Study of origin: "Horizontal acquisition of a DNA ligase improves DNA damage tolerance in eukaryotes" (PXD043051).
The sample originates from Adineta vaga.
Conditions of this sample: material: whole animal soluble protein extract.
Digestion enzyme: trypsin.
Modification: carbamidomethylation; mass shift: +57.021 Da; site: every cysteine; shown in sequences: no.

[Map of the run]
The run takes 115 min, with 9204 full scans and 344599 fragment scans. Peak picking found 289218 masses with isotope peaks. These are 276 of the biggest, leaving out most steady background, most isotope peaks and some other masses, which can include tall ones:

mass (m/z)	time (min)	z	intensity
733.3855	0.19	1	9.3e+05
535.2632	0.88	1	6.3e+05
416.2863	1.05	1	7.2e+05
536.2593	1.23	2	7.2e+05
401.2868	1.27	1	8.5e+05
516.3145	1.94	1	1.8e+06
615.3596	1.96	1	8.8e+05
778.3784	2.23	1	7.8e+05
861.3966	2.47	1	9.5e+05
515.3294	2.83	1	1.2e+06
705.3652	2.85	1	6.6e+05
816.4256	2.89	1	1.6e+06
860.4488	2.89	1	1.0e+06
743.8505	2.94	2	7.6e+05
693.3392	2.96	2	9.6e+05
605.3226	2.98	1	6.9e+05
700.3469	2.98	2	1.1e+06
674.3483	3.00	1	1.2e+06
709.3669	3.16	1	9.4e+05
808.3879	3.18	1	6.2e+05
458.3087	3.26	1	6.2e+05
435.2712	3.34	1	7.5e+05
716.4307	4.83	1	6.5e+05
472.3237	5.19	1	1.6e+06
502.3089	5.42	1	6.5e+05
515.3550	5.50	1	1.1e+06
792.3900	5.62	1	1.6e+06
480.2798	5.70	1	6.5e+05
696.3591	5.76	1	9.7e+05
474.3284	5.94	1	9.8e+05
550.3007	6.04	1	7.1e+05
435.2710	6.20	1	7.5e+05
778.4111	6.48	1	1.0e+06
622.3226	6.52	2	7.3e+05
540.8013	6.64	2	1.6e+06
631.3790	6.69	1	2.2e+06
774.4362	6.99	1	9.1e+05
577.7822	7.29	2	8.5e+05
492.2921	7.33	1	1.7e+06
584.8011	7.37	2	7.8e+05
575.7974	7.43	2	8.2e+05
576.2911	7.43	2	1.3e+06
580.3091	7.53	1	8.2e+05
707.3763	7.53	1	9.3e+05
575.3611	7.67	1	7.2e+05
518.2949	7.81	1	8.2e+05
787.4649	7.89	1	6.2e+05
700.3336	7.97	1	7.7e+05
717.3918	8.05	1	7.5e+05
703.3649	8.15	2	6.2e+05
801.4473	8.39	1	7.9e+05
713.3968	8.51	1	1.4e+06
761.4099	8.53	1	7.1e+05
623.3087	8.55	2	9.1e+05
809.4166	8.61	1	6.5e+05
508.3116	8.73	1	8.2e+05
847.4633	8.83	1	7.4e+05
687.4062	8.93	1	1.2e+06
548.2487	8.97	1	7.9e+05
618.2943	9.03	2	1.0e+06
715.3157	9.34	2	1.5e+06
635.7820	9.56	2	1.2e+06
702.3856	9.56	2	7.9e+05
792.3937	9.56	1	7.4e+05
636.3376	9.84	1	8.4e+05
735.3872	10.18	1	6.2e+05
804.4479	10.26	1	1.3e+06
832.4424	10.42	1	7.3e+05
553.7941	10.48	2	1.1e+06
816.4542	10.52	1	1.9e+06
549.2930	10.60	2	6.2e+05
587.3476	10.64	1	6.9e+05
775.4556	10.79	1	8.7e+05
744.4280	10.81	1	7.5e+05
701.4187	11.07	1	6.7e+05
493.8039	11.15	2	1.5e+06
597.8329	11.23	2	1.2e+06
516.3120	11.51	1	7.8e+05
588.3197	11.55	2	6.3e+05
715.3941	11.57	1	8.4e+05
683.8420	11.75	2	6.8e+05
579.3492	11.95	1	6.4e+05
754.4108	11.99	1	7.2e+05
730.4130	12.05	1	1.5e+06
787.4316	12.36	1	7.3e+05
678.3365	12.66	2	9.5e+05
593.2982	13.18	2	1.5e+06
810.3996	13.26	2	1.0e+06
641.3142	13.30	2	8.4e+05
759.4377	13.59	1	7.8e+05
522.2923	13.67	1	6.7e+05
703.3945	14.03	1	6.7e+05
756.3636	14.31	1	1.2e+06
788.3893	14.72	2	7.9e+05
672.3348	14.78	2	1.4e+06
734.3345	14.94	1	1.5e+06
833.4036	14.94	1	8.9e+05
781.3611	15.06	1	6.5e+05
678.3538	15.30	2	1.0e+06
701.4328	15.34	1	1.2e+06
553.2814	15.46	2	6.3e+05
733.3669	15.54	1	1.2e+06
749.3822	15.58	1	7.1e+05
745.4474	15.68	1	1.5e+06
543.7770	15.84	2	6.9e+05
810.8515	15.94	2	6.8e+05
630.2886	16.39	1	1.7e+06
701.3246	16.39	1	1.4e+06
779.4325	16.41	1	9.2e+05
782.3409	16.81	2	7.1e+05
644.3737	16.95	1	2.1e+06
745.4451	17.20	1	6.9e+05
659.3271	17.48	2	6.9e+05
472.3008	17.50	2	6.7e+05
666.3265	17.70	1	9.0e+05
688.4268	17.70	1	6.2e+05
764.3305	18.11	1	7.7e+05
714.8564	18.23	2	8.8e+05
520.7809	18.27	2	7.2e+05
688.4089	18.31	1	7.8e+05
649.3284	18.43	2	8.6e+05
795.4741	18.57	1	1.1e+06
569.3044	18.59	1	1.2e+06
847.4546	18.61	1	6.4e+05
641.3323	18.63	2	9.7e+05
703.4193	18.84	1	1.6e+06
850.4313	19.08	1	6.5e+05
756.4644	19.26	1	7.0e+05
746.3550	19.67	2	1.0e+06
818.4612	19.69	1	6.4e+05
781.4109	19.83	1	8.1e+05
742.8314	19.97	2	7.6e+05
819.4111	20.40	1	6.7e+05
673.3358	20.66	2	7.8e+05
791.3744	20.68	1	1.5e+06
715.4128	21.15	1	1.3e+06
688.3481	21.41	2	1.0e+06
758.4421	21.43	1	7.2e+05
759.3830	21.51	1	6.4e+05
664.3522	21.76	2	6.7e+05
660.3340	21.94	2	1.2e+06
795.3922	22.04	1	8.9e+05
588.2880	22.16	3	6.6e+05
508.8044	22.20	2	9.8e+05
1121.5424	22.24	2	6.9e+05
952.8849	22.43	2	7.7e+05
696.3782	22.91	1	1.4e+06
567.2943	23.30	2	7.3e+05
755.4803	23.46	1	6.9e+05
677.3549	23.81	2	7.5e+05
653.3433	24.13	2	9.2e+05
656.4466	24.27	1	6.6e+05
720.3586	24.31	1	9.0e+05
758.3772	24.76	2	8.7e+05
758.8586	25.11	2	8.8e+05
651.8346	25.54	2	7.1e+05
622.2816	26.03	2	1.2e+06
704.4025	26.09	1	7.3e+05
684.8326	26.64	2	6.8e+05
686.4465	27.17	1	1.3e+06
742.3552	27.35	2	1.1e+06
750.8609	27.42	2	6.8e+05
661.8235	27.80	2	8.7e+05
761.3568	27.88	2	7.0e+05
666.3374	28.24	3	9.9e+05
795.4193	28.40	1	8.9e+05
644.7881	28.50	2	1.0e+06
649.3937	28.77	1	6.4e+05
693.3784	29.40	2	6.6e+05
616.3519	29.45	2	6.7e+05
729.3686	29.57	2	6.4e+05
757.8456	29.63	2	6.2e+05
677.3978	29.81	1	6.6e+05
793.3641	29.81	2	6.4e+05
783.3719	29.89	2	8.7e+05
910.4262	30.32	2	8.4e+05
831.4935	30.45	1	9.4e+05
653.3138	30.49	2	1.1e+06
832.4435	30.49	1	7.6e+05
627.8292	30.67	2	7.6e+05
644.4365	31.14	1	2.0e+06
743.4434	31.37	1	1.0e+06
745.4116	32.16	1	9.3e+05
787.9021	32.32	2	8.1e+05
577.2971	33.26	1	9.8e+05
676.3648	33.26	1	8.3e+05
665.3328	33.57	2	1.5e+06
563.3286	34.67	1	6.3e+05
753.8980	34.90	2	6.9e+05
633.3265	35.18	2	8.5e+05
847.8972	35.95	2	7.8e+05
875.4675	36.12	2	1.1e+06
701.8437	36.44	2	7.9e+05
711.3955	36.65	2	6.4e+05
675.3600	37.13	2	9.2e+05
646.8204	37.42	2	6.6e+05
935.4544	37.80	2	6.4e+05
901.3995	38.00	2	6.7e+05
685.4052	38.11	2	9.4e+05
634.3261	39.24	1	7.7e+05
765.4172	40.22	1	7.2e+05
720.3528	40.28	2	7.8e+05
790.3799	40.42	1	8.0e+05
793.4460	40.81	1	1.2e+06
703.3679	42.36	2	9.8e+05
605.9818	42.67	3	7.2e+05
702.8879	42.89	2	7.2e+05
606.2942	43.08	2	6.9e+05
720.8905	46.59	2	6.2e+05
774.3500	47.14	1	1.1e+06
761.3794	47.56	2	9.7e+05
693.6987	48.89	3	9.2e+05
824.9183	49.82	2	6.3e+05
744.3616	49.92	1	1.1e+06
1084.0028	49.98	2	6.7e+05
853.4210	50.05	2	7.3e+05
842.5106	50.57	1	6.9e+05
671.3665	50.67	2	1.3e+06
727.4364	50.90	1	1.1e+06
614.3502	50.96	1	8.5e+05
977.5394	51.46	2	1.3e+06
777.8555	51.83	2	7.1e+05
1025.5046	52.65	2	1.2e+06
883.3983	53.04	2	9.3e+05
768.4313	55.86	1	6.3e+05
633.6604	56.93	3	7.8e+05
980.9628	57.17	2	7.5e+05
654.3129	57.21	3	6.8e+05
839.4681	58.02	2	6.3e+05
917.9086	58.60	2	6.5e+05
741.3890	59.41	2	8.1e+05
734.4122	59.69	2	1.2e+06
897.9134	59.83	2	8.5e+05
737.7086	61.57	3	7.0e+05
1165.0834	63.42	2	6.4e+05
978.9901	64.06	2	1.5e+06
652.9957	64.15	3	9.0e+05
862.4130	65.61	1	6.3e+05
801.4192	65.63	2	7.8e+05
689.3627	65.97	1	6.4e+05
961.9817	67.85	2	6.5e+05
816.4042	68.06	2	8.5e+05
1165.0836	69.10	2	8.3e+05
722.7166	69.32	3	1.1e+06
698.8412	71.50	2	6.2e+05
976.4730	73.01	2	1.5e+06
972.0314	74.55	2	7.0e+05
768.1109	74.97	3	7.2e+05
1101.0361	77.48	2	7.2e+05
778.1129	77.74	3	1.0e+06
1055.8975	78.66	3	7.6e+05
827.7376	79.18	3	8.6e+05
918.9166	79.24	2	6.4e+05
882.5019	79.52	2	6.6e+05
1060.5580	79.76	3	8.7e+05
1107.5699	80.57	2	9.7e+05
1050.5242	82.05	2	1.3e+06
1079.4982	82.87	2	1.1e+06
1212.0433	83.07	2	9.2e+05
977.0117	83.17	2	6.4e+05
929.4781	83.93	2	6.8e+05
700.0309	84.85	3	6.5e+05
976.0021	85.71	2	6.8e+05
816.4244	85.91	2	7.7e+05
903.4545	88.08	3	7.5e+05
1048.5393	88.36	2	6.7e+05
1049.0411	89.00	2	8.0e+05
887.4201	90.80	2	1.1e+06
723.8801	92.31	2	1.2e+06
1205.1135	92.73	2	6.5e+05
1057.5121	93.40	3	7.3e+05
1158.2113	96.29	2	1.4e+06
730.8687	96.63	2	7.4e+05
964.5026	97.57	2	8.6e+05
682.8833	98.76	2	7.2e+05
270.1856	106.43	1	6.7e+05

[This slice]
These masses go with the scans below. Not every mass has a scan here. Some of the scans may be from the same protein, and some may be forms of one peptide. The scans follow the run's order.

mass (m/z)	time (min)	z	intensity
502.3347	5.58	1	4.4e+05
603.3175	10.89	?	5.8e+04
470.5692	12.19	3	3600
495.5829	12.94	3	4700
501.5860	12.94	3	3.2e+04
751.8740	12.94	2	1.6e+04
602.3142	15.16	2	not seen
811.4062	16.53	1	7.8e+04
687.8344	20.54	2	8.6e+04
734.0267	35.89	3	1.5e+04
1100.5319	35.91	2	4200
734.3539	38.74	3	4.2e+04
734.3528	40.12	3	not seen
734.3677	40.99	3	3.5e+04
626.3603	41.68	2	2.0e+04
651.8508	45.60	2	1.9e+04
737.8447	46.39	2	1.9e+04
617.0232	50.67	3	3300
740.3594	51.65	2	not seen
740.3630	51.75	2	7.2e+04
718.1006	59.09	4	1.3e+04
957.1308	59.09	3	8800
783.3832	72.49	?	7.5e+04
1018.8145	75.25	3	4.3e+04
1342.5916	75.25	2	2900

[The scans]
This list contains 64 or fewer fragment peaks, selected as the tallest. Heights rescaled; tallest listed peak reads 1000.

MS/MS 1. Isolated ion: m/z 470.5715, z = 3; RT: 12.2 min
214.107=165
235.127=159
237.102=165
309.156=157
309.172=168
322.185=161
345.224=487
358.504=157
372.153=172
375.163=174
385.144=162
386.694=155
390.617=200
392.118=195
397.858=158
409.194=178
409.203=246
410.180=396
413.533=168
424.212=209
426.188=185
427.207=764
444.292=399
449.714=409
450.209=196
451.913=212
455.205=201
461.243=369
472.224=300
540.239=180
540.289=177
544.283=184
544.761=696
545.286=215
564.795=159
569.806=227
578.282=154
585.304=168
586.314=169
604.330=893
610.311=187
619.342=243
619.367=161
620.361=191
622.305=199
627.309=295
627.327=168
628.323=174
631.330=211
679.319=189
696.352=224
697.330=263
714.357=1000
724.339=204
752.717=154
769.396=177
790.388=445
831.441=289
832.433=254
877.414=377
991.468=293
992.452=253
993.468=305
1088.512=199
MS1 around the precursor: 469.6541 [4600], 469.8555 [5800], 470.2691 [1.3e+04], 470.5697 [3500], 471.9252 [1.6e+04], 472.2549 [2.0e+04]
Explained peaks: y6 714.357 | y3 427.207 | y9^2 544.761 | y3-NH3 410.180 | y7 877.414 | y8 991.468 | y6-NH3 697.330 | b6 696.352 | y9 1088.512 | b6-NH3 679.319 | y3-H2O 409.194 | y4 540.289 | y5 627.327 | y3^2 214.107 | b3 322.185
Putative peptide: AIHPNYSSLHDR (0.99)
Protein: Aspartyl aminopeptidase (EDS130_LOCUS5448, A0A813T6C8, Adineta ricciae)

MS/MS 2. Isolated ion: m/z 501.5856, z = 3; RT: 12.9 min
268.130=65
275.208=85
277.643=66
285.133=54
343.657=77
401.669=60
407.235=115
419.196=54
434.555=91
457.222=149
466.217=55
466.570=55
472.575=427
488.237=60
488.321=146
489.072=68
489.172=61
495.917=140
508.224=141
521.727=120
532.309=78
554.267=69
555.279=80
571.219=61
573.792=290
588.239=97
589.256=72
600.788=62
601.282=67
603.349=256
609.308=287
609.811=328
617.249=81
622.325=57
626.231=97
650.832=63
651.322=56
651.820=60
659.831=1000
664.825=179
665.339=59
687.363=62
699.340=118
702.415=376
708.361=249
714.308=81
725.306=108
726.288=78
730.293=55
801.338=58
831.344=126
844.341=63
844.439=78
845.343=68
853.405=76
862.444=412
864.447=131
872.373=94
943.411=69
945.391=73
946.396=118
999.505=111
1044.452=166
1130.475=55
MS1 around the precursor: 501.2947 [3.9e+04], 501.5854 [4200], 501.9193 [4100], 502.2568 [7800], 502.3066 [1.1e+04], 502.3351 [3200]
Explained peaks: y11^2 659.831 | y12^3 472.575 | y7 862.444 | y6 702.415 | y10^2+i 609.811 | y9^2 573.792 | y10^2 609.308 | y5 603.349 | y12^2 708.361 | internal TAFH 457.222 | y4 488.321 | b9^2 508.224 | parent-NH3^3 495.917 | y8 999.505 | y2 275.208 | internal PTAFHC 714.308 | y7-H2O 844.439 | b3-H2O 268.130 | y11-H2O^2 650.832 | y11-NH3^2+i 651.820 | b7 801.338 | y11-NH3^2 651.322 | internal FH 285.133
Putative peptide: SPTAFHCVDNVKK (0.99)
Protein: a variant or close relative of Aspartyl aminopeptidase (EDS130_LOCUS5448, A0A813T6C8, Adineta ricciae)

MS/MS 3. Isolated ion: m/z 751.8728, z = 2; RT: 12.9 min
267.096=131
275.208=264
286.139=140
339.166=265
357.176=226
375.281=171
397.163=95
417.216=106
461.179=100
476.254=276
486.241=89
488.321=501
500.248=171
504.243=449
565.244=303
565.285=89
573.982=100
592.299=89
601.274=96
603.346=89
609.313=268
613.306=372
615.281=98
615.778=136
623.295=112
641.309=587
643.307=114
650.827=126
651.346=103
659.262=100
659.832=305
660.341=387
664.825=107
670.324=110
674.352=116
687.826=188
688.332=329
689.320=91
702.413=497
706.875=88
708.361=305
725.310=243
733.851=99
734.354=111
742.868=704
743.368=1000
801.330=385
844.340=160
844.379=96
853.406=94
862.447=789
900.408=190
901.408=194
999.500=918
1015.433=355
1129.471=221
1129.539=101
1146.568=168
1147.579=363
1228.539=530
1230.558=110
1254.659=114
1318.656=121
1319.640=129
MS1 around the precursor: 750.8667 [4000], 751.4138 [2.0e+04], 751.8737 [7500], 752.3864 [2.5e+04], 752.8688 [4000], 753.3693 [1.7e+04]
Same neutral mass as scan 2, at another charge and at about the same time. Recurring here: scan 2's y4, y5, y6, y7, y8, y10^2, y11^2 and y12^2.
Explained peaks: parent-NH3^2 743.368 | y8 999.500 | y7 862.447 | parent-H2O^2 742.868 | b6 641.309 | b11 1228.539 | y4 488.321 | y6 702.413 | b5 504.243 | b7 801.330 | a6 613.306 | b9 1015.433 | y11^2 659.832 | y12^2 708.361 | b10^2 565.244 | y10^2 609.313 | b4-H2O 339.166 | y2 275.208 | b4 357.176 | b10 1129.471 | b8+i 901.408 | b8 900.408 | y8^2 500.248 | y9 1146.568 | b3 286.139 | y11-H2O^2 650.827 | y11 1318.656 | b6-H2O 623.295 | internal PTAF 417.216 | y9-NH3 1129.539 | internal HCV 397.163 | b5-H2O 486.241 | y9-NH3^2 565.285 | y5 603.346
Putative peptide: SPTAFHCVDNVKK (0.99)
Protein: a variant or close relative of Aspartyl aminopeptidase (EDS130_LOCUS5448, A0A813T6C8, Adineta ricciae)

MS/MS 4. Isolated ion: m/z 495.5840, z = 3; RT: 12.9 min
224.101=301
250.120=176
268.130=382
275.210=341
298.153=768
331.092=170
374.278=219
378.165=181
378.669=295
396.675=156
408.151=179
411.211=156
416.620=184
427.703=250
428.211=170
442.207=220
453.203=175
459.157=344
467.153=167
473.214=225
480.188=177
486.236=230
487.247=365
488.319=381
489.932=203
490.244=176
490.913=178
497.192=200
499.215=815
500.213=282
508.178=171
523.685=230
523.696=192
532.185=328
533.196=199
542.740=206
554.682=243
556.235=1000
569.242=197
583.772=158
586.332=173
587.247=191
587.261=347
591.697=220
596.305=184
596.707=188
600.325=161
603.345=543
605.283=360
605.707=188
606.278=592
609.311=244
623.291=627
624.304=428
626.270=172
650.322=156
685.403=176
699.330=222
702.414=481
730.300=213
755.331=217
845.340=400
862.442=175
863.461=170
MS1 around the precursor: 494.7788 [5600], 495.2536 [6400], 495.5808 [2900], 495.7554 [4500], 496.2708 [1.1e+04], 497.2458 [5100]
Against scan 3, the neutral mass is about 18.00 Da lighter. Shared peaks include scan 3's y2, y4, y5, y6, y7 and y10^2. Moved by the same mass, divided by the ion's charge: that scan's b5 to 486.236, b10^2 to 556.235.
Explained peaks: b10^2 556.235 | b9^2 499.215 | b6 623.291 | y5 603.345 | y6 702.414 | b3 268.130 | y4 488.319 | b6-H2O 605.283 | y2 275.210 | y10^2 609.311 | b5 486.236 | y3 374.278 | b3-H2O 250.120 | y7 862.442
Putative peptide: SPT(-18.01)AFHCVDNVKK (0.50); or S(-18.01)PTAFHCVDNVKK (0.40)
The peaks do not settle the modification site.
Protein: a variant or close relative of Aspartyl aminopeptidase (EDS130_LOCUS5448, A0A813T6C8, Adineta ricciae)

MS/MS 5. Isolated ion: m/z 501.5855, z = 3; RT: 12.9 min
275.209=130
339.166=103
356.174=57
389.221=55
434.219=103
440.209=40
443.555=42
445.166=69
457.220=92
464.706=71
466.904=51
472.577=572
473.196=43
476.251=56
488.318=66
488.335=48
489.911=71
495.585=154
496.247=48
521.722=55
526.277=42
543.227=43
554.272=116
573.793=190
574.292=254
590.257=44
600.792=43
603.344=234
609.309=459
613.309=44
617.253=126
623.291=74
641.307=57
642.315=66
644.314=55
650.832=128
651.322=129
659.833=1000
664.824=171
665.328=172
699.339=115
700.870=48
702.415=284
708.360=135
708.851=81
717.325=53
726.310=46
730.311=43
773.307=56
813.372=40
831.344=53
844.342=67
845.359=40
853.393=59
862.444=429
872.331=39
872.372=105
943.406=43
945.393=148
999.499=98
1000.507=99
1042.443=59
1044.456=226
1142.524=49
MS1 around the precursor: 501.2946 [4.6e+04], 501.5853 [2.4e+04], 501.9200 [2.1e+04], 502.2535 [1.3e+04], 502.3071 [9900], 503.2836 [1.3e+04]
Same precursor as scan 2 and at about the same time. Shared peaks include scan 2's y6, y7, y8, y9^2, y10^2, y11^2, y12^2 and y12^3.
Explained peaks: y11^2 659.833 | y12^3 472.577 | y10^2 609.309 | y7 862.444 | y6 702.415 | y9^2+i 574.292 | y5 603.344 | y9^2 573.793 | parent-H2O^3 495.585 | y12^2 708.360 | y2 275.209 | y11-NH3^2 651.322 | y11-H2O^2 650.832 | internal PTAFH 554.272 | b4-H2O 339.166 | y8+i 1000.507 | y8 999.499 | internal TAFH 457.220 | b6-H2O 623.291 | internal FHC 445.166 | y4 488.318 | internal AFH 356.174 | b6 641.307 | a6 613.309 | y10-NH3^2 600.792
Putative peptide: SPTAFHCVDNVKK (0.99)
Protein: a variant or close relative of Aspartyl aminopeptidase (EDS130_LOCUS5448, A0A813T6C8, Adineta ricciae)

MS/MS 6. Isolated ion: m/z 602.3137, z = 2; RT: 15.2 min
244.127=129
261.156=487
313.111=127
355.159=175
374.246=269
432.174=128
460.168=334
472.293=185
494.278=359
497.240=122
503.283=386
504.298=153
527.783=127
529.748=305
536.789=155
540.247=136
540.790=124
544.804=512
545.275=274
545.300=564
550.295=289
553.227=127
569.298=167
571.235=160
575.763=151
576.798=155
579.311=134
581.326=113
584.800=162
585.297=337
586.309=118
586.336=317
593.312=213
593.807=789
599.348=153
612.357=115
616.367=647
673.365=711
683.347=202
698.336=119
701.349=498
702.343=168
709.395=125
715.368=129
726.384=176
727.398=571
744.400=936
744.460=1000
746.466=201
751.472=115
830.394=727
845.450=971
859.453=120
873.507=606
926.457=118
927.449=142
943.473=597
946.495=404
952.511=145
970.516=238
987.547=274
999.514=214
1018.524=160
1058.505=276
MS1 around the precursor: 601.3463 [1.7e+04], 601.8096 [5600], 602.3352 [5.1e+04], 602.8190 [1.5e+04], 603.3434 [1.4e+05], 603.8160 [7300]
Explained peaks: y6 744.460 | parent-NH3^2 593.807 | b7 830.394 | y5 616.367 | y7 873.507 | b8 943.473 | y9^2 544.804 | b6 701.349 | y2 261.156 | y4 503.283 | y8^2 494.278 | b4 460.168 | y8 987.547 | y8-NH3 970.516 | parent-H2O^2 593.312 | b5-NH3 571.235 | y2-NH3 244.127 | a4 432.174 | b3-H2O 313.111 | b8-NH3 926.457
Putative peptide: DTNEKLEINK (0.99)
Protein: Aspartyl aminopeptidase (EDS130_LOCUS5448, A0A813T6C8, Adineta ricciae)

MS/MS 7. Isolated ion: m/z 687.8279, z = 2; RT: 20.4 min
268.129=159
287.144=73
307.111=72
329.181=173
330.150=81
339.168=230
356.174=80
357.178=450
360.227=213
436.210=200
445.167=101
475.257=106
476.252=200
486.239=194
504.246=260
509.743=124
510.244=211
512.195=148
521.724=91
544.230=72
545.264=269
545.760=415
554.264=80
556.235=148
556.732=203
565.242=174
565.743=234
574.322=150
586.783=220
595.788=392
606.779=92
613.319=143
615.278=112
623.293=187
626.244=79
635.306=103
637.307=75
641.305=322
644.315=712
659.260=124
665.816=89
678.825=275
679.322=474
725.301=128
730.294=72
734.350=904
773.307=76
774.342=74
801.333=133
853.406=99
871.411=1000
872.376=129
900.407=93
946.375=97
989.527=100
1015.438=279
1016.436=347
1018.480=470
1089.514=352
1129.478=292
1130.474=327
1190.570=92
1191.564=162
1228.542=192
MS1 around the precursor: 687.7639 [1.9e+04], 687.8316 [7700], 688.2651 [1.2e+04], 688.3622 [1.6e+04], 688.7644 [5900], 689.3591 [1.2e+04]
Against scan 3, this peptide measures about 128.09 Da lighter. Shared peaks include that scan's b5, b6, b7, b8, b9, b10, b10^2 and b11. Moved by the same mass: scan 3's y4 to 360.227 (y3 here), y5 to 475.257 (y4 here), y6 to 574.322 (y5 here), y7 to 734.350 (y6 here), y8 to 871.411 (y7 here).
Explained peaks: y7 871.411 | y6 734.350 | y11^2 644.315 | parent-NH3^2 679.322 | y8 1018.480 | b4 357.178 | y10^2 595.788 | y9 1089.514 | b9+i 1016.436 | b10+i 1130.474 | b6 641.305 | b10 1129.478 | b9 1015.438 | parent-H2O^2 678.825 | y9^2 545.264 | b5 504.246 | b10^2+i 565.743 | b4-H2O 339.168 | y10-H2O^2 586.783 | y3 360.227 | b10-NH3^2 556.732 | a5 476.252 | y7^2 436.210 | b5-H2O 486.239 | b11 1228.542 | b6-H2O 623.293 | b10^2 565.242 | a4 329.181 | b3-H2O 268.129 | y5 574.322 | internal HCVD 512.195 | b10-H2O^2 556.235 | b7 801.333 | y8^2 509.743 | y4 475.257 | y11-H2O^2 635.306 | internal FHC 445.167 | y7-H2O 853.406 | b8 900.407 | y10 1190.570 | internal AFH 356.174
Putative peptide: SPTAFHCVDNVK (0.99)
Protein: a variant or close relative of Aspartyl aminopeptidase (EDS130_LOCUS5448, A0A813T6C8, Adineta ricciae)

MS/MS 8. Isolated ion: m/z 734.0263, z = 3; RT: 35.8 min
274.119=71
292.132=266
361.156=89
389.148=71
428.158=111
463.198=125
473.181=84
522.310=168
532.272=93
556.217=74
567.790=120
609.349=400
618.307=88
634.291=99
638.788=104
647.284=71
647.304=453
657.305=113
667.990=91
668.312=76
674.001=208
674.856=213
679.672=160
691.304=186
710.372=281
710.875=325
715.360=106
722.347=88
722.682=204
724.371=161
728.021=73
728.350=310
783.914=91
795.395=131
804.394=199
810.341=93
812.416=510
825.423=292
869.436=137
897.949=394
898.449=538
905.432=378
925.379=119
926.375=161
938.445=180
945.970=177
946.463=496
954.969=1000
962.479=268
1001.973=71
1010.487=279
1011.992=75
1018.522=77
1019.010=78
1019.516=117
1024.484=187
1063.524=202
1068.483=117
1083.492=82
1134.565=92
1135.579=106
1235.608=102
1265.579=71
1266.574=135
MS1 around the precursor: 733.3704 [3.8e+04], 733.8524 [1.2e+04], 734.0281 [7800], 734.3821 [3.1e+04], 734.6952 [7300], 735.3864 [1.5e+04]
Explained peaks: y18^2 954.969 | y17^2+i 898.449 | y15^2 812.416 | y18-NH3^2 946.463 | y5 609.349 | y17^2 897.949 | y13^2+i 710.875 | parent-NH3^3 728.350 | y7 825.423 | y13^2 710.372 | y19-NH3^2 1010.487 | y8 962.479 | b2 292.132 | y12^2 674.856 | y9 1063.524 | y18-H2O^2 945.970 | y4 522.310 | y6 724.371 | y19^3 679.672 | y16^2 869.436 | b4 463.198 | y10^2 567.790 | y19^2+i 1019.516 | y11 1235.608 | y9^2 532.272 | y10 1134.565 | y14^2 783.914 | y11^2 618.307 | y19^2 1019.010 | parent-H2O^3 728.021 | b2-H2O 274.119 | b3-NH3 389.148
Putative peptide: YQNGNGFALTATHTDSPHLR (0.99)
Protein: Aspartyl aminopeptidase (EDS130_LOCUS5448, A0A813T6C8, Adineta ricciae)

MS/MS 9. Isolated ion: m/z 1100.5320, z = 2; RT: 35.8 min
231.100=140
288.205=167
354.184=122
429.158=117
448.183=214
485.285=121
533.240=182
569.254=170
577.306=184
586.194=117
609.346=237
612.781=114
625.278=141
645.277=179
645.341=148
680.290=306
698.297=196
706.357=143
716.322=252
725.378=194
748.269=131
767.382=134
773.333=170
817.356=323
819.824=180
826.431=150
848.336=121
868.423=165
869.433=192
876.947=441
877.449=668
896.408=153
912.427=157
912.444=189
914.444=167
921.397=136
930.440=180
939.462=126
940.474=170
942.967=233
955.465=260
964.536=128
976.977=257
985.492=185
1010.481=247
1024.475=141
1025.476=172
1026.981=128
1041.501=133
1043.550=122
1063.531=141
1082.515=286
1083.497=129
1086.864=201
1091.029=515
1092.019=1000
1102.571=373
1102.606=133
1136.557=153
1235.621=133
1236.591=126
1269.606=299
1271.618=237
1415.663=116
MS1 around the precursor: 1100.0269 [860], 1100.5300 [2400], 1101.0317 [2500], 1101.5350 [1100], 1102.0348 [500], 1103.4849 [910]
The same neutral mass as scan 8, at another charge and at about the same time. The peaks in common include scan 8's y5, y9, y11 and y16^2.
Explained peaks: parent-NH3^2 1092.019 | y19-NH3^2 1010.481 | y5 609.346 | y16^2 869.433 | y2 288.205 | y6-H2O 706.357 | y9 1063.531 | y11 1235.621
Putative peptide: YQNGNGFALTATHTDSPHLR (0.90)
Protein: Aspartyl aminopeptidase (EDS130_LOCUS5448, A0A813T6C8, Adineta ricciae)

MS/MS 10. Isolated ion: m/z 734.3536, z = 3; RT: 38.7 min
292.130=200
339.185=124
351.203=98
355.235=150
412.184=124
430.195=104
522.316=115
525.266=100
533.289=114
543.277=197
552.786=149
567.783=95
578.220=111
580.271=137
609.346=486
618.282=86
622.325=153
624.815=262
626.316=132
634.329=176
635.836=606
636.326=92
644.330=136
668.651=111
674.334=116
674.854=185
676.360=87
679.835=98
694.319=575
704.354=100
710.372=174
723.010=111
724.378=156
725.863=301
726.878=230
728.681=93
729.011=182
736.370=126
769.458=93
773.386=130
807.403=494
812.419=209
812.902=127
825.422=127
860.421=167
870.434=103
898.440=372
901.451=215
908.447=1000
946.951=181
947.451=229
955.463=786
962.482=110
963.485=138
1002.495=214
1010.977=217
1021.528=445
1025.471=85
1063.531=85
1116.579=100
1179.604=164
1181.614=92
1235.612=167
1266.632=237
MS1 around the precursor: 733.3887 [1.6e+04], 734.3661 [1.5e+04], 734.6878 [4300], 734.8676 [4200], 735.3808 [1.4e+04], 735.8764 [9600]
Against scan 8, this peptide measures about 0.98 Da heavier. Shared peaks include that scan's y7, y8, y9, y10^2, y11, y12^2, y13^2 and y15^2. Moved by the same mass, divided by the ion's charge: scan 8's y17^2 to 898.440, y18^2 to 955.463.
Explained peaks: y18^2 955.463 | y5 609.346 | y17^2 898.440 | y18-NH3^2+i 947.451 | y19-NH3^2 1010.977 | y15^2 812.419 | b2 292.130 | y12^2 674.854 | parent-NH3^3+i 729.011 | y18-NH3^2 946.951 | y13^2 710.372 | y11 1235.612 | y6 724.378 | y7 825.422 | y4 522.316 | b5 578.220 | y8 962.482 | y10^2 567.783 | parent-NH3^3 728.681 | y9 1063.531
Putative peptide: YQNGN(+0.98)GFALTATHTDSPHLR (0.95)
Protein: Aspartyl aminopeptidase (EDS130_LOCUS5448, A0A813T6C8, Adineta ricciae)

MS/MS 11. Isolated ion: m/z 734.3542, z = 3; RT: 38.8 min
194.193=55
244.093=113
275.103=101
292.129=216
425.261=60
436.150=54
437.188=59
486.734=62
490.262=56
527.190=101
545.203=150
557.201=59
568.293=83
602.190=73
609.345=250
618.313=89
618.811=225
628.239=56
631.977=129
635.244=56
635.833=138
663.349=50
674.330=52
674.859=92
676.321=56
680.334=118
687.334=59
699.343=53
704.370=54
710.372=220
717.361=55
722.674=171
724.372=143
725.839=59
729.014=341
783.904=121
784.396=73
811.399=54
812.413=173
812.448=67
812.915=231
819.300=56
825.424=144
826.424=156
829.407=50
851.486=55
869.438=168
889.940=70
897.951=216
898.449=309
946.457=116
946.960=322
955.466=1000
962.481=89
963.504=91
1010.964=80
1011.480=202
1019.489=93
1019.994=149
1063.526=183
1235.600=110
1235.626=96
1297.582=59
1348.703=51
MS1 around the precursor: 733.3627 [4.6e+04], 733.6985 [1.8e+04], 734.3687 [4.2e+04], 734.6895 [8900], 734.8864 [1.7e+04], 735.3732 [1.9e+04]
Same precursor as scan 10 and at about the same time. A modification may sit on another residue here, which would move the fragments between the two sites. Shared peaks include scan 10's y7, y8, y9, y11, y12^2, y13^2, y15^2 and y18^2.
Explained peaks: y18^2 955.466 | y18-NH3^2 946.960 | y17^2+i 898.449 | y5 609.345 | y15^2+i 812.915 | y13^2 710.372 | b2 292.129 | y17^2 897.951 | y9 1063.526 | y15^2 812.413 | y16^2 869.438 | y19^2+i 1019.994 | y7 825.424 | y6 724.372 | y14^2 783.904 | y18-H2O^2 946.457 | internal QN(+0.98) 244.093 | y11 1235.600 | b2-NH3 275.103 | y19^2 1019.489 | y12^2 674.859 | y11^2 618.313 | y8 962.481 | y19-NH3^2 1010.964 | y3 425.261 | b6 635.244 | y12 1348.703
Putative peptide: YQN(+0.98)GNGFALTATHTDSPHLR (0.95)
Protein: Aspartyl aminopeptidase (EDS130_LOCUS5448, A0A813T6C8, Adineta ricciae)

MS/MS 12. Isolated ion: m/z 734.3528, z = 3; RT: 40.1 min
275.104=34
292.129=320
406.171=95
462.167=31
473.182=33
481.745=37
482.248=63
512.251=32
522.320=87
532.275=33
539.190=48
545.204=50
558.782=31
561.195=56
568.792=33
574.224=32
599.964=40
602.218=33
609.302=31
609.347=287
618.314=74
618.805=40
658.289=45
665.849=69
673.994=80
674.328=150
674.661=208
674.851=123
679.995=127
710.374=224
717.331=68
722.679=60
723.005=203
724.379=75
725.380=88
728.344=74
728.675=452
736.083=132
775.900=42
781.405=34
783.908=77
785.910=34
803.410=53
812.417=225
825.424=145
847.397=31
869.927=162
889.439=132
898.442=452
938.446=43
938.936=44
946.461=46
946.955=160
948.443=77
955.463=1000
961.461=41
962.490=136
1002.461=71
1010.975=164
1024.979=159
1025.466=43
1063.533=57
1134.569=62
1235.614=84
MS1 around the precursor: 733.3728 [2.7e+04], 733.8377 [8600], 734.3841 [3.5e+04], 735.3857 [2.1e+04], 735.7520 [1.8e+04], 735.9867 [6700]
Same precursor as scan 10. The peaks in common include scan 10's y8, y9, y11, y12^2, y13^2, y15^2, y17^2 and y18^2.
Explained peaks: y18^2 955.463 | parent-NH3^3 728.675 | y17^2 898.442 | b2 292.129 | y5 609.347 | y15^2 812.417 | y13^2 710.374 | y19-NH3^2 1010.975 | y16^2 869.927 | y18-NH3^2 946.955 | y7 825.424 | y8 962.490 | y17-H2O^2 889.439 | y19^3 679.995 | y12^2 674.851 | b3 406.171 | y4 522.320 | y11 1235.614 | y14^2 783.908 | y6 724.379 | parent-H2O^3 728.344 | y11^2 618.314 | y12-H2O^2 665.849 | y10 1134.569 | y9 1063.533 | b5-NH3 561.195 | y15-H2O^2 803.410 | y18-H2O^2 946.461 | y8^2 481.745 | b2-NH3 275.104 | y9^2 532.275 | y10-H2O^2 558.782 | y11-H2O^2 609.302
Putative peptide: YQNGN(+0.98)GFALTATHTDSPHLR (0.99)
Protein: Aspartyl aminopeptidase (EDS130_LOCUS5448, A0A813T6C8, Adineta ricciae)

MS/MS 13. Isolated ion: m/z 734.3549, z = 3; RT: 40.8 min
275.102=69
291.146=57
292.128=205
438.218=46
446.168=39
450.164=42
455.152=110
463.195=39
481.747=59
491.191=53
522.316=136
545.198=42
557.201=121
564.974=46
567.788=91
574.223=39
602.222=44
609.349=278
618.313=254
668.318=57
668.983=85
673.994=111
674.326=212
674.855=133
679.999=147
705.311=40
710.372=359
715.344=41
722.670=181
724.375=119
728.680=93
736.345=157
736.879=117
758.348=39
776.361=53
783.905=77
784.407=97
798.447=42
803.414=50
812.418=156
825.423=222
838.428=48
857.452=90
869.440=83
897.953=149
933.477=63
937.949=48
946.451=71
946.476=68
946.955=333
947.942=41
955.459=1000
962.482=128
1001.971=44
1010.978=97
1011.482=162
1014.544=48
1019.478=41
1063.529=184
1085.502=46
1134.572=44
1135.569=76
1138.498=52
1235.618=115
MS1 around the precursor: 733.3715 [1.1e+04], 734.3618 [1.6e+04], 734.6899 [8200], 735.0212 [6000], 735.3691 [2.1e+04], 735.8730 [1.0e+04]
The same precursor as scan 11, but 2 min later. Shared peaks include that scan's y11^2, y12^2, y13^2, y14^2, y15^2, y16^2, y17^2 and y18^2.
Explained peaks: y18^2 955.459 | y13^2 710.372 | y18-NH3^2 946.955 | y5 609.349 | y11^2 618.313 | y7 825.423 | b2 292.128 | y9 1063.529 | y19-NH3^2+i 1011.482 | y15^2 812.418 | y17^2 897.953 | y19^3 679.999 | y4 522.316 | y12^2 674.855 | y8 962.482 | y6 724.375 | y11 1235.618 | y19-NH3^2 1010.978 | y14^2+i 784.407 | parent-NH3^3 728.680 | y10^2 567.788 | y16^2 869.440 | y14^2 783.905 | y18-H2O^2 946.451 | b2-NH3 275.102 | y8^2 481.747 | y15-H2O^2 803.414 | y10 1134.572 | b4-H2O 446.168
Putative peptide: YQN(+0.98)GNGFALTATHTDSPHLR (0.90)
Protein: Aspartyl aminopeptidase (EDS130_LOCUS5448, A0A813T6C8, Adineta ricciae)

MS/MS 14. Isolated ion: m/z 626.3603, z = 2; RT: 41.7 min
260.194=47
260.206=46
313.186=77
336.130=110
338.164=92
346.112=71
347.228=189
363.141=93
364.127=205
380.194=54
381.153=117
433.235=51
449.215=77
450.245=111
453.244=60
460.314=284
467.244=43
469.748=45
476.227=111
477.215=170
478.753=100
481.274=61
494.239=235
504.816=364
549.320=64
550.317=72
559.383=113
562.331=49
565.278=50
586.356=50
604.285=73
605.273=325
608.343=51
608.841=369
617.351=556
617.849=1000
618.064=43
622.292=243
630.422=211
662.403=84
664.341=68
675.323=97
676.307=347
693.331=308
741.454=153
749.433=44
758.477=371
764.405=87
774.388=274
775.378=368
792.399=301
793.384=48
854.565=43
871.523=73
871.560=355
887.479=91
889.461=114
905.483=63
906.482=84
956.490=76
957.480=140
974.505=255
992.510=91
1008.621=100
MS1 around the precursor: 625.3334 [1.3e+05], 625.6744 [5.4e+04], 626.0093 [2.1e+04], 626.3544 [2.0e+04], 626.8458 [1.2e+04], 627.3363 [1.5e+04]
Explained peaks: parent-NH3^2 617.849 | parent-H2O^2 617.351 | y7 758.477 | b7-NH3 775.378 | y9^2 504.816 | y8 871.560 | b6-NH3 676.307 | b5-NH3 605.273 | b6 693.331 | b7 792.399 | y4 460.314 | b7-H2O 774.388 | b9-H2O 974.505 | b5 622.292 | b4 494.239 | y6 630.422 | b3-NH3 364.127 | y3 347.228 | b4-NH3 477.215 | y7-NH3 741.454 | b3 381.153 | y5 559.383 | b4-H2O 476.227 | internal HLQA 450.245 | y9 1008.621 | b6-H2O 675.323 | b3-H2O 363.141 | b6-H2O^2 338.164 | b8-H2O 887.479 | b9 992.510 | a7 764.405 | internal LQA 313.186 | b5-H2O 604.285 | b8 905.483 | b8^2 453.244 | y10^2 562.331 | y2 260.194
Putative peptide: QDHLQAVLSLK (0.99)
Protein: Aspartyl aminopeptidase (EDS130_LOCUS5448, A0A813T6C8, Adineta ricciae)

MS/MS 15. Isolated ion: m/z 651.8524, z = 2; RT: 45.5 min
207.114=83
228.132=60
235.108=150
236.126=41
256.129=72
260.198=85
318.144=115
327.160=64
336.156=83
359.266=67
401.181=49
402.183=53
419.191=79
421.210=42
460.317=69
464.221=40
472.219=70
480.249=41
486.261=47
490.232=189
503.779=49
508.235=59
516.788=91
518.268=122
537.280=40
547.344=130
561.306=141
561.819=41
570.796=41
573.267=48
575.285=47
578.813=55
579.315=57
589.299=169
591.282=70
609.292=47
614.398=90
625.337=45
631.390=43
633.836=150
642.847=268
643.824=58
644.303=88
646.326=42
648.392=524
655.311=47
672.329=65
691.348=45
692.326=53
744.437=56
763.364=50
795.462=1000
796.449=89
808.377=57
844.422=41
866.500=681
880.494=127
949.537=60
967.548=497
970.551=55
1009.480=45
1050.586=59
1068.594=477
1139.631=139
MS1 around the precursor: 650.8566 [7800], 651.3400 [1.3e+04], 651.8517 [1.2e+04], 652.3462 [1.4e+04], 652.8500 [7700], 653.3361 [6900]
Explained peaks: y7 795.462 | y8 866.500 | y6 648.392 | y9 967.548 | y10 1068.594 | parent-H2O^2 642.847 | b5-H2O 490.232 | b2 235.108 | y11 1139.631 | y5 547.344 | b3-H2O 318.144 | y2 260.198 | b3 336.156 | a2 207.114 | b4-H2O 419.191 | y4 460.317 | y3 359.266 | y9-H2O 949.537 | y10-H2O 1050.586 | b6 655.311 | internal TTAF 421.210
Putative peptide: YATTAFTSTVIK (0.99)
Protein: a variant or close relative of Aspartyl aminopeptidase (EDS130_LOCUS5448, A0A813T6C8, Adineta ricciae)

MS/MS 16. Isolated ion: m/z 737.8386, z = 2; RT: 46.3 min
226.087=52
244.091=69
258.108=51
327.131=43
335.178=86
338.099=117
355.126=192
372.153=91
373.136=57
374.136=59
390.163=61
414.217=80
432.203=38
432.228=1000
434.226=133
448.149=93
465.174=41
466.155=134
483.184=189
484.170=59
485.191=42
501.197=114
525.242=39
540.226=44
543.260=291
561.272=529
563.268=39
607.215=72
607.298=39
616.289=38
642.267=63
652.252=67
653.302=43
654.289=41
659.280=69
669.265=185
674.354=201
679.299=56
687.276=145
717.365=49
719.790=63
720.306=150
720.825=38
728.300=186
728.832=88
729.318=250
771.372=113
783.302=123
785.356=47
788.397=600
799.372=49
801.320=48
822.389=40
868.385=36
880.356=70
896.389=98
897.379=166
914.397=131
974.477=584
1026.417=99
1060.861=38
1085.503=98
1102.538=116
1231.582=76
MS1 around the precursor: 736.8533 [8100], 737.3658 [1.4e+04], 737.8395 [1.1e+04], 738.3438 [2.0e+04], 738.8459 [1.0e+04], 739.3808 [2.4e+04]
Explained peaks: y4 432.228 | y7 788.397 | y8 974.477 | y5 561.272 | y5-H2O 543.260 | parent-NH3^2 729.318 | y6 674.354 | b3-H2O 355.126 | b4-H2O 483.184 | b5-H2O 669.265 | b7-NH3 897.379 | b5 687.276 | b7 914.397 | b6-H2O 783.302 | y9 1102.538 | b4 501.197 | y7-NH3 771.372 | b8-NH3 1026.417 | b7-H2O 896.389 | y9-NH3 1085.503 | internal NEQ 372.153 | parent-H2O^2 728.832 | y3 335.178 | y4-H2O 414.217 | y10 1231.582 | b2 244.091 | a5 659.280 | b4-NH3 484.170 | b3 373.136 | internal EQ 258.108 | b6 801.320 | y10^2 616.289
Putative peptide: ENEQWNIEPMGK (0.99)
Protein: Aspartyl aminopeptidase (EDS130_LOCUS5448, A0A813T6C8, Adineta ricciae)

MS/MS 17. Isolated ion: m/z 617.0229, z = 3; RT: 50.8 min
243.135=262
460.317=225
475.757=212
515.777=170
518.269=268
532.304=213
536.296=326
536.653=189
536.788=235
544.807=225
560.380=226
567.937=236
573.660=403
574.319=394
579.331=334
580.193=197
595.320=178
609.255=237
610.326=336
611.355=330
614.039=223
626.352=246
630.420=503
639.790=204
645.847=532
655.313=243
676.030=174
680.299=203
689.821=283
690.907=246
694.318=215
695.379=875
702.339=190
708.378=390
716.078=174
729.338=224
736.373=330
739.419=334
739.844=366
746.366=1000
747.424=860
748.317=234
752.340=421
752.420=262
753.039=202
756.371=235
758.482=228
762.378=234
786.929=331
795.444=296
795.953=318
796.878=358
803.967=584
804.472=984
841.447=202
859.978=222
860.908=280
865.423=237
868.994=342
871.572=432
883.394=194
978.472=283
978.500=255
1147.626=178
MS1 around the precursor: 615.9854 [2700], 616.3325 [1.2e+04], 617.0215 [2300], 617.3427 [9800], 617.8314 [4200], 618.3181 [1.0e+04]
Compared with scan 14, this peptide measures about 597.34 Da heavier. Shared peaks include that scan's y4, y6, y7 and y8. Shifted by that mass: scan 14's b3 to 978.500 (b8 here).
Explained peaks: y14^2+i 804.472 | b12^2 695.379 | y13^2 747.424 | y14^2 803.967 | b11^2 645.847 | y6 630.420 | y8 871.572 | b10^2 610.326 | y15^3 579.331 | b14-NH3^2 786.929 | parent-NH3^3 611.355 | b14^2+i 795.953 | b14^2 795.444 | b2 243.135 | b8 978.500 | y11^2 626.352 | y7 758.482 | y4 460.317 | y15-NH3^2 859.978 | b7 841.447
Putative peptide: LEINKQDHLQAVLSLK (0.99)
Protein: Aspartyl aminopeptidase (EDS130_LOCUS5448, A0A813T6C8, Adineta ricciae)

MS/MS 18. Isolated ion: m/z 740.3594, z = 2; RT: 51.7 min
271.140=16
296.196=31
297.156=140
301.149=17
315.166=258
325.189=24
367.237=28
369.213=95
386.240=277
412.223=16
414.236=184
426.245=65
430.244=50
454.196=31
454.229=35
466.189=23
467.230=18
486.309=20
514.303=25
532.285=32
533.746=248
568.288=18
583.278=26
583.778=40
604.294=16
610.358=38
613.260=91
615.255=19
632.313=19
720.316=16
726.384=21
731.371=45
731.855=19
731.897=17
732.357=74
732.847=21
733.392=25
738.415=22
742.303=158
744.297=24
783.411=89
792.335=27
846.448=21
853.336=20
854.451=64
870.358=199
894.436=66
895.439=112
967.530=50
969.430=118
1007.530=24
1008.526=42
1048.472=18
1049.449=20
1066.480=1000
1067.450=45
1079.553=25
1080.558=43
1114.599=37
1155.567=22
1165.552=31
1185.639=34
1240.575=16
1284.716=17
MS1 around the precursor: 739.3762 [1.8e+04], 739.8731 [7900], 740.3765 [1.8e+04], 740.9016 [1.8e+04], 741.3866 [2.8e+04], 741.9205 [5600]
Explained peaks: y8 1066.480 | a4 386.240 | b3 315.166 | y8^2 533.746 | y6 870.358 | b4 414.236 | y5 742.303 | b3-H2O 297.156 | y7 969.430 | y4 613.260 | b6 610.358 | internal PVQE 454.229 | internal VPV 296.196 | y9 1165.552 | y9^2 583.278 | internal PVQ 325.189 | y3 466.189 | b7 738.415 | y6-NH3 853.336 | y8-NH3 1049.449 | parent-NH3^2 731.855 | y8-H2O 1048.472 | internal SNV 301.149
Putative peptide: ISNVPVQEFCMR (0.99)
Protein: Aspartyl aminopeptidase (EDS130_LOCUS5448, A0A813T6C8, Adineta ricciae)

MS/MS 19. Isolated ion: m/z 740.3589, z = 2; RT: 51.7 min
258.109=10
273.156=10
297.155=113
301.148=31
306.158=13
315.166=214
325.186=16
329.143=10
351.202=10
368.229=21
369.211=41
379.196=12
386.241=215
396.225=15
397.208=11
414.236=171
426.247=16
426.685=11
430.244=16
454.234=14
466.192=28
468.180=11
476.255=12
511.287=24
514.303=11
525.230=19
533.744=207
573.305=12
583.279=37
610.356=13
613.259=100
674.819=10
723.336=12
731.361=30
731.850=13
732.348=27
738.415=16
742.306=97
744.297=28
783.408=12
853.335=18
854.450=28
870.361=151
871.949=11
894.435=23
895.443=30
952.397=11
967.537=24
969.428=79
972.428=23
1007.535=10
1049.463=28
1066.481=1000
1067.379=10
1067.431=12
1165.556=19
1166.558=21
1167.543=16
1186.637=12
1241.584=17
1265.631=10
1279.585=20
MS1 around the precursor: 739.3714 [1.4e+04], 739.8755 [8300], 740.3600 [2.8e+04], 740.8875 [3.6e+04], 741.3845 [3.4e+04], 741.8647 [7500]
Same precursor as scan 18 and at about the same time. Recurring here: that scan's y4, y5, y6, y7, y8, y8^2, y9 and y9^2.
Explained peaks: y8 1066.481 | a4 386.241 | b3 315.166 | y8^2 533.744 | b4 414.236 | y6 870.361 | b3-H2O 297.155 | y4 613.259 | y5 742.306 | y7 969.428 | y9^2 583.279 | y8-NH3 1049.463 | y3 466.192 | b5 511.287 | y9+i 1166.558 | y10 1279.585 | y9 1165.556 | y8-NH3^2 525.230 | y6-NH3 853.335 | b7 738.415 | internal PVQ 325.186 | b4-H2O 396.225 | internal PVQE 454.234 | parent-NH3^2 731.850 | y2 306.158 | b6 610.356 | y7-NH3 952.397 | b4-NH3 397.208 | internal QE 258.109
Putative peptide: ISNVPVQEFCMR (0.99)
Protein: Aspartyl aminopeptidase (EDS130_LOCUS5448, A0A813T6C8, Adineta ricciae)

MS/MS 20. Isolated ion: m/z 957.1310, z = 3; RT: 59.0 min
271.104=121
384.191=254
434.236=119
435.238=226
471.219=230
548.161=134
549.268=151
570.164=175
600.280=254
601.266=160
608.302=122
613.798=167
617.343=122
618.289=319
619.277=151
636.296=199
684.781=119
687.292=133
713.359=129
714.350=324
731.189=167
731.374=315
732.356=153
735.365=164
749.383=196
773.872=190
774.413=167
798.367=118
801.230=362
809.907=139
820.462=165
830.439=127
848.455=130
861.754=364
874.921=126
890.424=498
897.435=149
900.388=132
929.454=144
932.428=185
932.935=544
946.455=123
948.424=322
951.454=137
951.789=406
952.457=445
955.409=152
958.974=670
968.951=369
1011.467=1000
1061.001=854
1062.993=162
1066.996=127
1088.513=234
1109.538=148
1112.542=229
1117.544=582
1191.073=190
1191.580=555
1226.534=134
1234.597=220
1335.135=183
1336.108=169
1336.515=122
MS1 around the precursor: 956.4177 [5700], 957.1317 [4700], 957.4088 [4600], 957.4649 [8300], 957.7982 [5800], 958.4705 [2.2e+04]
Explained peaks: y18^2 1011.467 | y19^2 1061.001 | y20^2 1117.544 | y24^3 890.424 | parent-NH3^3+i 951.789 | y6 714.350 | b6-H2O 618.289 | b7-H2O 731.374 | b4-H2O 384.191 | y9 1088.513 | b5-H2O 471.219 | y22^2 1234.597 | b6 636.296 | b7 749.383 | y13^2 773.872 | y21^2 1191.073 | y16^2 932.428 | y24^2 1335.135 | a8 820.462 | b7-NH3 732.356 | b6-NH3 619.277 | parent-NH3^3 951.454 | b8 848.455 | b8-H2O 830.439 | y15^2 874.921 | a6 608.302
Putative peptide: SISNSFLVSADMAHAIHPNYSSLHDR (0.90)
Protein: Aspartyl aminopeptidase (EDS130_LOCUS5448, A0A813T6C8, Adineta ricciae)

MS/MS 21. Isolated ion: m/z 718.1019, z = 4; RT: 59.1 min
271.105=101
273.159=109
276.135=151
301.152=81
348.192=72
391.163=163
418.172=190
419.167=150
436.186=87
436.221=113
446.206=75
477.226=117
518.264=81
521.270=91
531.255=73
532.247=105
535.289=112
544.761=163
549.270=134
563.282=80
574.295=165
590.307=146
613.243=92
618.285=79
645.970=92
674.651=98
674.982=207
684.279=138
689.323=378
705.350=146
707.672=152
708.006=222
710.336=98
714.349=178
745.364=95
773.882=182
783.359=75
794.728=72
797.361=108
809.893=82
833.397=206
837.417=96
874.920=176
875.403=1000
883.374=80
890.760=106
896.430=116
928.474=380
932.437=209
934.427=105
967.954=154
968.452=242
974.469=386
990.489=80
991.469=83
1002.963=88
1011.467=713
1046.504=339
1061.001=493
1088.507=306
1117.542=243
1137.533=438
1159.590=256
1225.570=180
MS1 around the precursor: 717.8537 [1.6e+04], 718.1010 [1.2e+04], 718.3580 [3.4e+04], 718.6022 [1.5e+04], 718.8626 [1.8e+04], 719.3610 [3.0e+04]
The same neutral mass as scan 20, at another charge and at about the same time. Shared peaks include scan 20's y6, y9, y13^2, y15^2, y16^2, y18^2, y19^2 and y20^2.
Explained peaks: y18^2 1011.467 | y19^2 1061.001 | y9 1088.507 | y20^2 1117.542 | y17^2+i 968.452 | y19^3+i 708.006 | y16^2 932.437 | y18^3+i 674.982 | y13^2 773.882 | y10 1225.570 | y6 714.349 | y15^2 874.920 | y9^2 544.761 | y17^2 967.954 | y19^3 707.672 | y12^2 705.350 | y18^3 674.651 | y20^3 745.364 | y18-NH3^2 1002.963 | internal SNSF 436.186 | y8 991.469 | b6-H2O 618.285 | internal SFL 348.192
Putative peptide: SISNSFLVSADMAHAIHPNYSSLHDR (0.90)
Protein: Aspartyl aminopeptidase (EDS130_LOCUS5448, A0A813T6C8, Adineta ricciae)

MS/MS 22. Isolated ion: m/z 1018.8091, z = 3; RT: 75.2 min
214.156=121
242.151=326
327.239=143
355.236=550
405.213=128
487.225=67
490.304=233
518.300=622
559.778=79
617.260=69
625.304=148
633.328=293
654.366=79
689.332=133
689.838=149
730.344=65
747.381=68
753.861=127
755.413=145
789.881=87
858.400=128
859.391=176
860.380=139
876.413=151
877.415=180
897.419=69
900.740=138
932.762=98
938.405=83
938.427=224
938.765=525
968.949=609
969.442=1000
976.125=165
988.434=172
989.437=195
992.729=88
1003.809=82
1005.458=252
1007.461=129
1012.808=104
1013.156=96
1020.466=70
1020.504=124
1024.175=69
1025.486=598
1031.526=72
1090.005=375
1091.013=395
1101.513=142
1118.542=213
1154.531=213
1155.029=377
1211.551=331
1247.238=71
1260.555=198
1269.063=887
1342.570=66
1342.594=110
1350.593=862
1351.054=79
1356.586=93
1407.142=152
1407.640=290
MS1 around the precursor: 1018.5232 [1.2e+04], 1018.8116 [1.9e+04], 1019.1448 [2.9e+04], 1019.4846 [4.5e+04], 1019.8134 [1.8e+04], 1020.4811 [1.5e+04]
Explained peaks: y18^2+i 969.442 | y23^2 1269.063 | y24^2 1350.593 | b5 518.300 | y18^2 968.949 | y19^2 1025.486 | b4 355.236 | y25^3+i 938.765 | y21^2+i 1155.029 | y20^2 1090.005 | y22^2 1211.551 | b3 242.151 | b6 633.328 | y25^2+i 1407.640 | b9 1005.458 | a5 490.304 | y25^3 938.427 | b10 1118.542 | y21^2 1154.531 | y23-NH3^2 1260.555 | b9-NH3+i 989.437 | b8-NH3 859.391 | b9-NH3 988.434 | y26^3 976.125 | y25^2 1407.142 | b8 876.413 | y12^2+i 689.838 | y10^2 625.304 | y6 755.413 | a4 327.239 | b10-NH3 1101.513 | y12^2 689.332 | b8-H2O 858.400 | a3 214.156 | parent-H2O^3 1012.808 | y5 654.366 | y9^2 559.778 | y8 1031.526 | b7 747.381 | b7-NH3 730.344
Putative peptide: GALLYDNEEIGSESAQGAMSEFTQHTLR (0.99)
Protein: Aspartyl aminopeptidase (EDS130_LOCUS5448, A0A813T6C8, Adineta ricciae)

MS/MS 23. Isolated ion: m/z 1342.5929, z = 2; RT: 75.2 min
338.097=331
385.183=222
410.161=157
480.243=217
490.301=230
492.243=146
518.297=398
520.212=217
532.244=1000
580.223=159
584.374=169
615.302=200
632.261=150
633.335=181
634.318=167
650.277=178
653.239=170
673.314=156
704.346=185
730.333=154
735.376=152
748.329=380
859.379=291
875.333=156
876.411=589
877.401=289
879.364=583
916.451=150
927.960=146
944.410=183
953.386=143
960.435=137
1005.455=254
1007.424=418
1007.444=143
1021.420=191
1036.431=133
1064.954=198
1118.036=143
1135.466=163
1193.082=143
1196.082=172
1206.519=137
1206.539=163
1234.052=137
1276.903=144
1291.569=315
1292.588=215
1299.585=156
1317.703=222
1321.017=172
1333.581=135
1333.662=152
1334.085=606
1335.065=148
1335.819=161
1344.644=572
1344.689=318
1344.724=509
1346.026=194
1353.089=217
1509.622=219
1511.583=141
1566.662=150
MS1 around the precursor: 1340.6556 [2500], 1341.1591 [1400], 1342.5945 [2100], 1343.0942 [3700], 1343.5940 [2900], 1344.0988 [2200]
Relative to scan 22, the neutral mass is about 370.23 Da lighter. The two peak together, so the shorter may have broken off the longer in the ion source. Recurring here: scan 22's b5, b8 and b9. Moved by the same mass: that scan's y6 to 385.183 (y3 here).
Explained peaks: y4 532.244 | parent-NH3^2 1334.085 | b8 876.411 | y7 879.364 | y9 1007.424 | b5 518.297 | y6 748.329 | b8-NH3 859.379 | b9 1005.455 | a5 490.301 | y3 385.183 | y14 1509.622 | y10 1135.466 | b7-NH3 730.333 | y15 1566.662 | y11 1206.519 | parent-H2O^2 1333.581
Putative peptide: GALLYDNEEIGSESAQGAMSEFTQH (0.99)
Protein: Aspartyl aminopeptidase (EDS130_LOCUS5448, A0A813T6C8, Adineta ricciae)

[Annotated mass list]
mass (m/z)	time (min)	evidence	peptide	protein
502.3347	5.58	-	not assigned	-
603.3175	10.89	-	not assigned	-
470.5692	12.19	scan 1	AIHPNYSSLHDR	Aspartyl aminopeptidase (A0A813T6C8)
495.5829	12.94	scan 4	SPT(-18.01)AFHCVDNVKK (site uncertain)	a variant or close relative of Aspartyl aminopeptidase (A0A813T6C8)
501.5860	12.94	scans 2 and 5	SPTAFHCVDNVKK	a variant or close relative of Aspartyl aminopeptidase (A0A813T6C8)
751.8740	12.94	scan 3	SPTAFHCVDNVKK	a variant or close relative of Aspartyl aminopeptidase (A0A813T6C8)
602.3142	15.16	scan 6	DTNEKLEINK	Aspartyl aminopeptidase (A0A813T6C8)
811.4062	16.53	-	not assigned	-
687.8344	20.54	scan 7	SPTAFHCVDNVK	a variant or close relative of Aspartyl aminopeptidase (A0A813T6C8)
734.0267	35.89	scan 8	YQNGNGFALTATHTDSPHLR	Aspartyl aminopeptidase (A0A813T6C8)
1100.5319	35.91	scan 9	YQNGNGFALTATHTDSPHLR	Aspartyl aminopeptidase (A0A813T6C8)
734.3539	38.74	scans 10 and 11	YQNGN(+0.98)GFALTATHTDSPHLR	Aspartyl aminopeptidase (A0A813T6C8)
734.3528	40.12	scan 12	YQNGN(+0.98)GFALTATHTDSPHLR	Aspartyl aminopeptidase (A0A813T6C8)
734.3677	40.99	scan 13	YQN(+0.98)GNGFALTATHTDSPHLR	Aspartyl aminopeptidase (A0A813T6C8)
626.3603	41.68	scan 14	QDHLQAVLSLK	Aspartyl aminopeptidase (A0A813T6C8)
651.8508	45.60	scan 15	YATTAFTSTVIK	a variant or close relative of Aspartyl aminopeptidase (A0A813T6C8)
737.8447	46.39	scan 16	ENEQWNIEPMGK	Aspartyl aminopeptidase (A0A813T6C8)
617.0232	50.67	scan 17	LEINKQDHLQAVLSLK	Aspartyl aminopeptidase (A0A813T6C8)
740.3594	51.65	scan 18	ISNVPVQEFCMR	Aspartyl aminopeptidase (A0A813T6C8)
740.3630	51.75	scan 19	ISNVPVQEFCMR	Aspartyl aminopeptidase (A0A813T6C8)
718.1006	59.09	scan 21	SISNSFLVSADMAHAIHPNYSSLHDR	Aspartyl aminopeptidase (A0A813T6C8)
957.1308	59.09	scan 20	SISNSFLVSADMAHAIHPNYSSLHDR	Aspartyl aminopeptidase (A0A813T6C8)
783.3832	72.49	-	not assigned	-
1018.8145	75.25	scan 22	GALLYDNEEIGSESAQGAMSEFTQHTLR	Aspartyl aminopeptidase (A0A813T6C8)
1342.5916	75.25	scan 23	GALLYDNEEIGSESAQGAMSEFTQH	Aspartyl aminopeptidase (A0A813T6C8)

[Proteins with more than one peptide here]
- Scans 1, 2, 3, 4, 5, 6, 7, 8, 9, 10, 11, 12, 13, 14, 15, 16, 17, 18, 19, 20, 21, 22 and 23: 13 peptides of Aspartyl aminopeptidase (EDS130_LOCUS5448, A0A813T6C8, Adineta ricciae) or of its close relatives.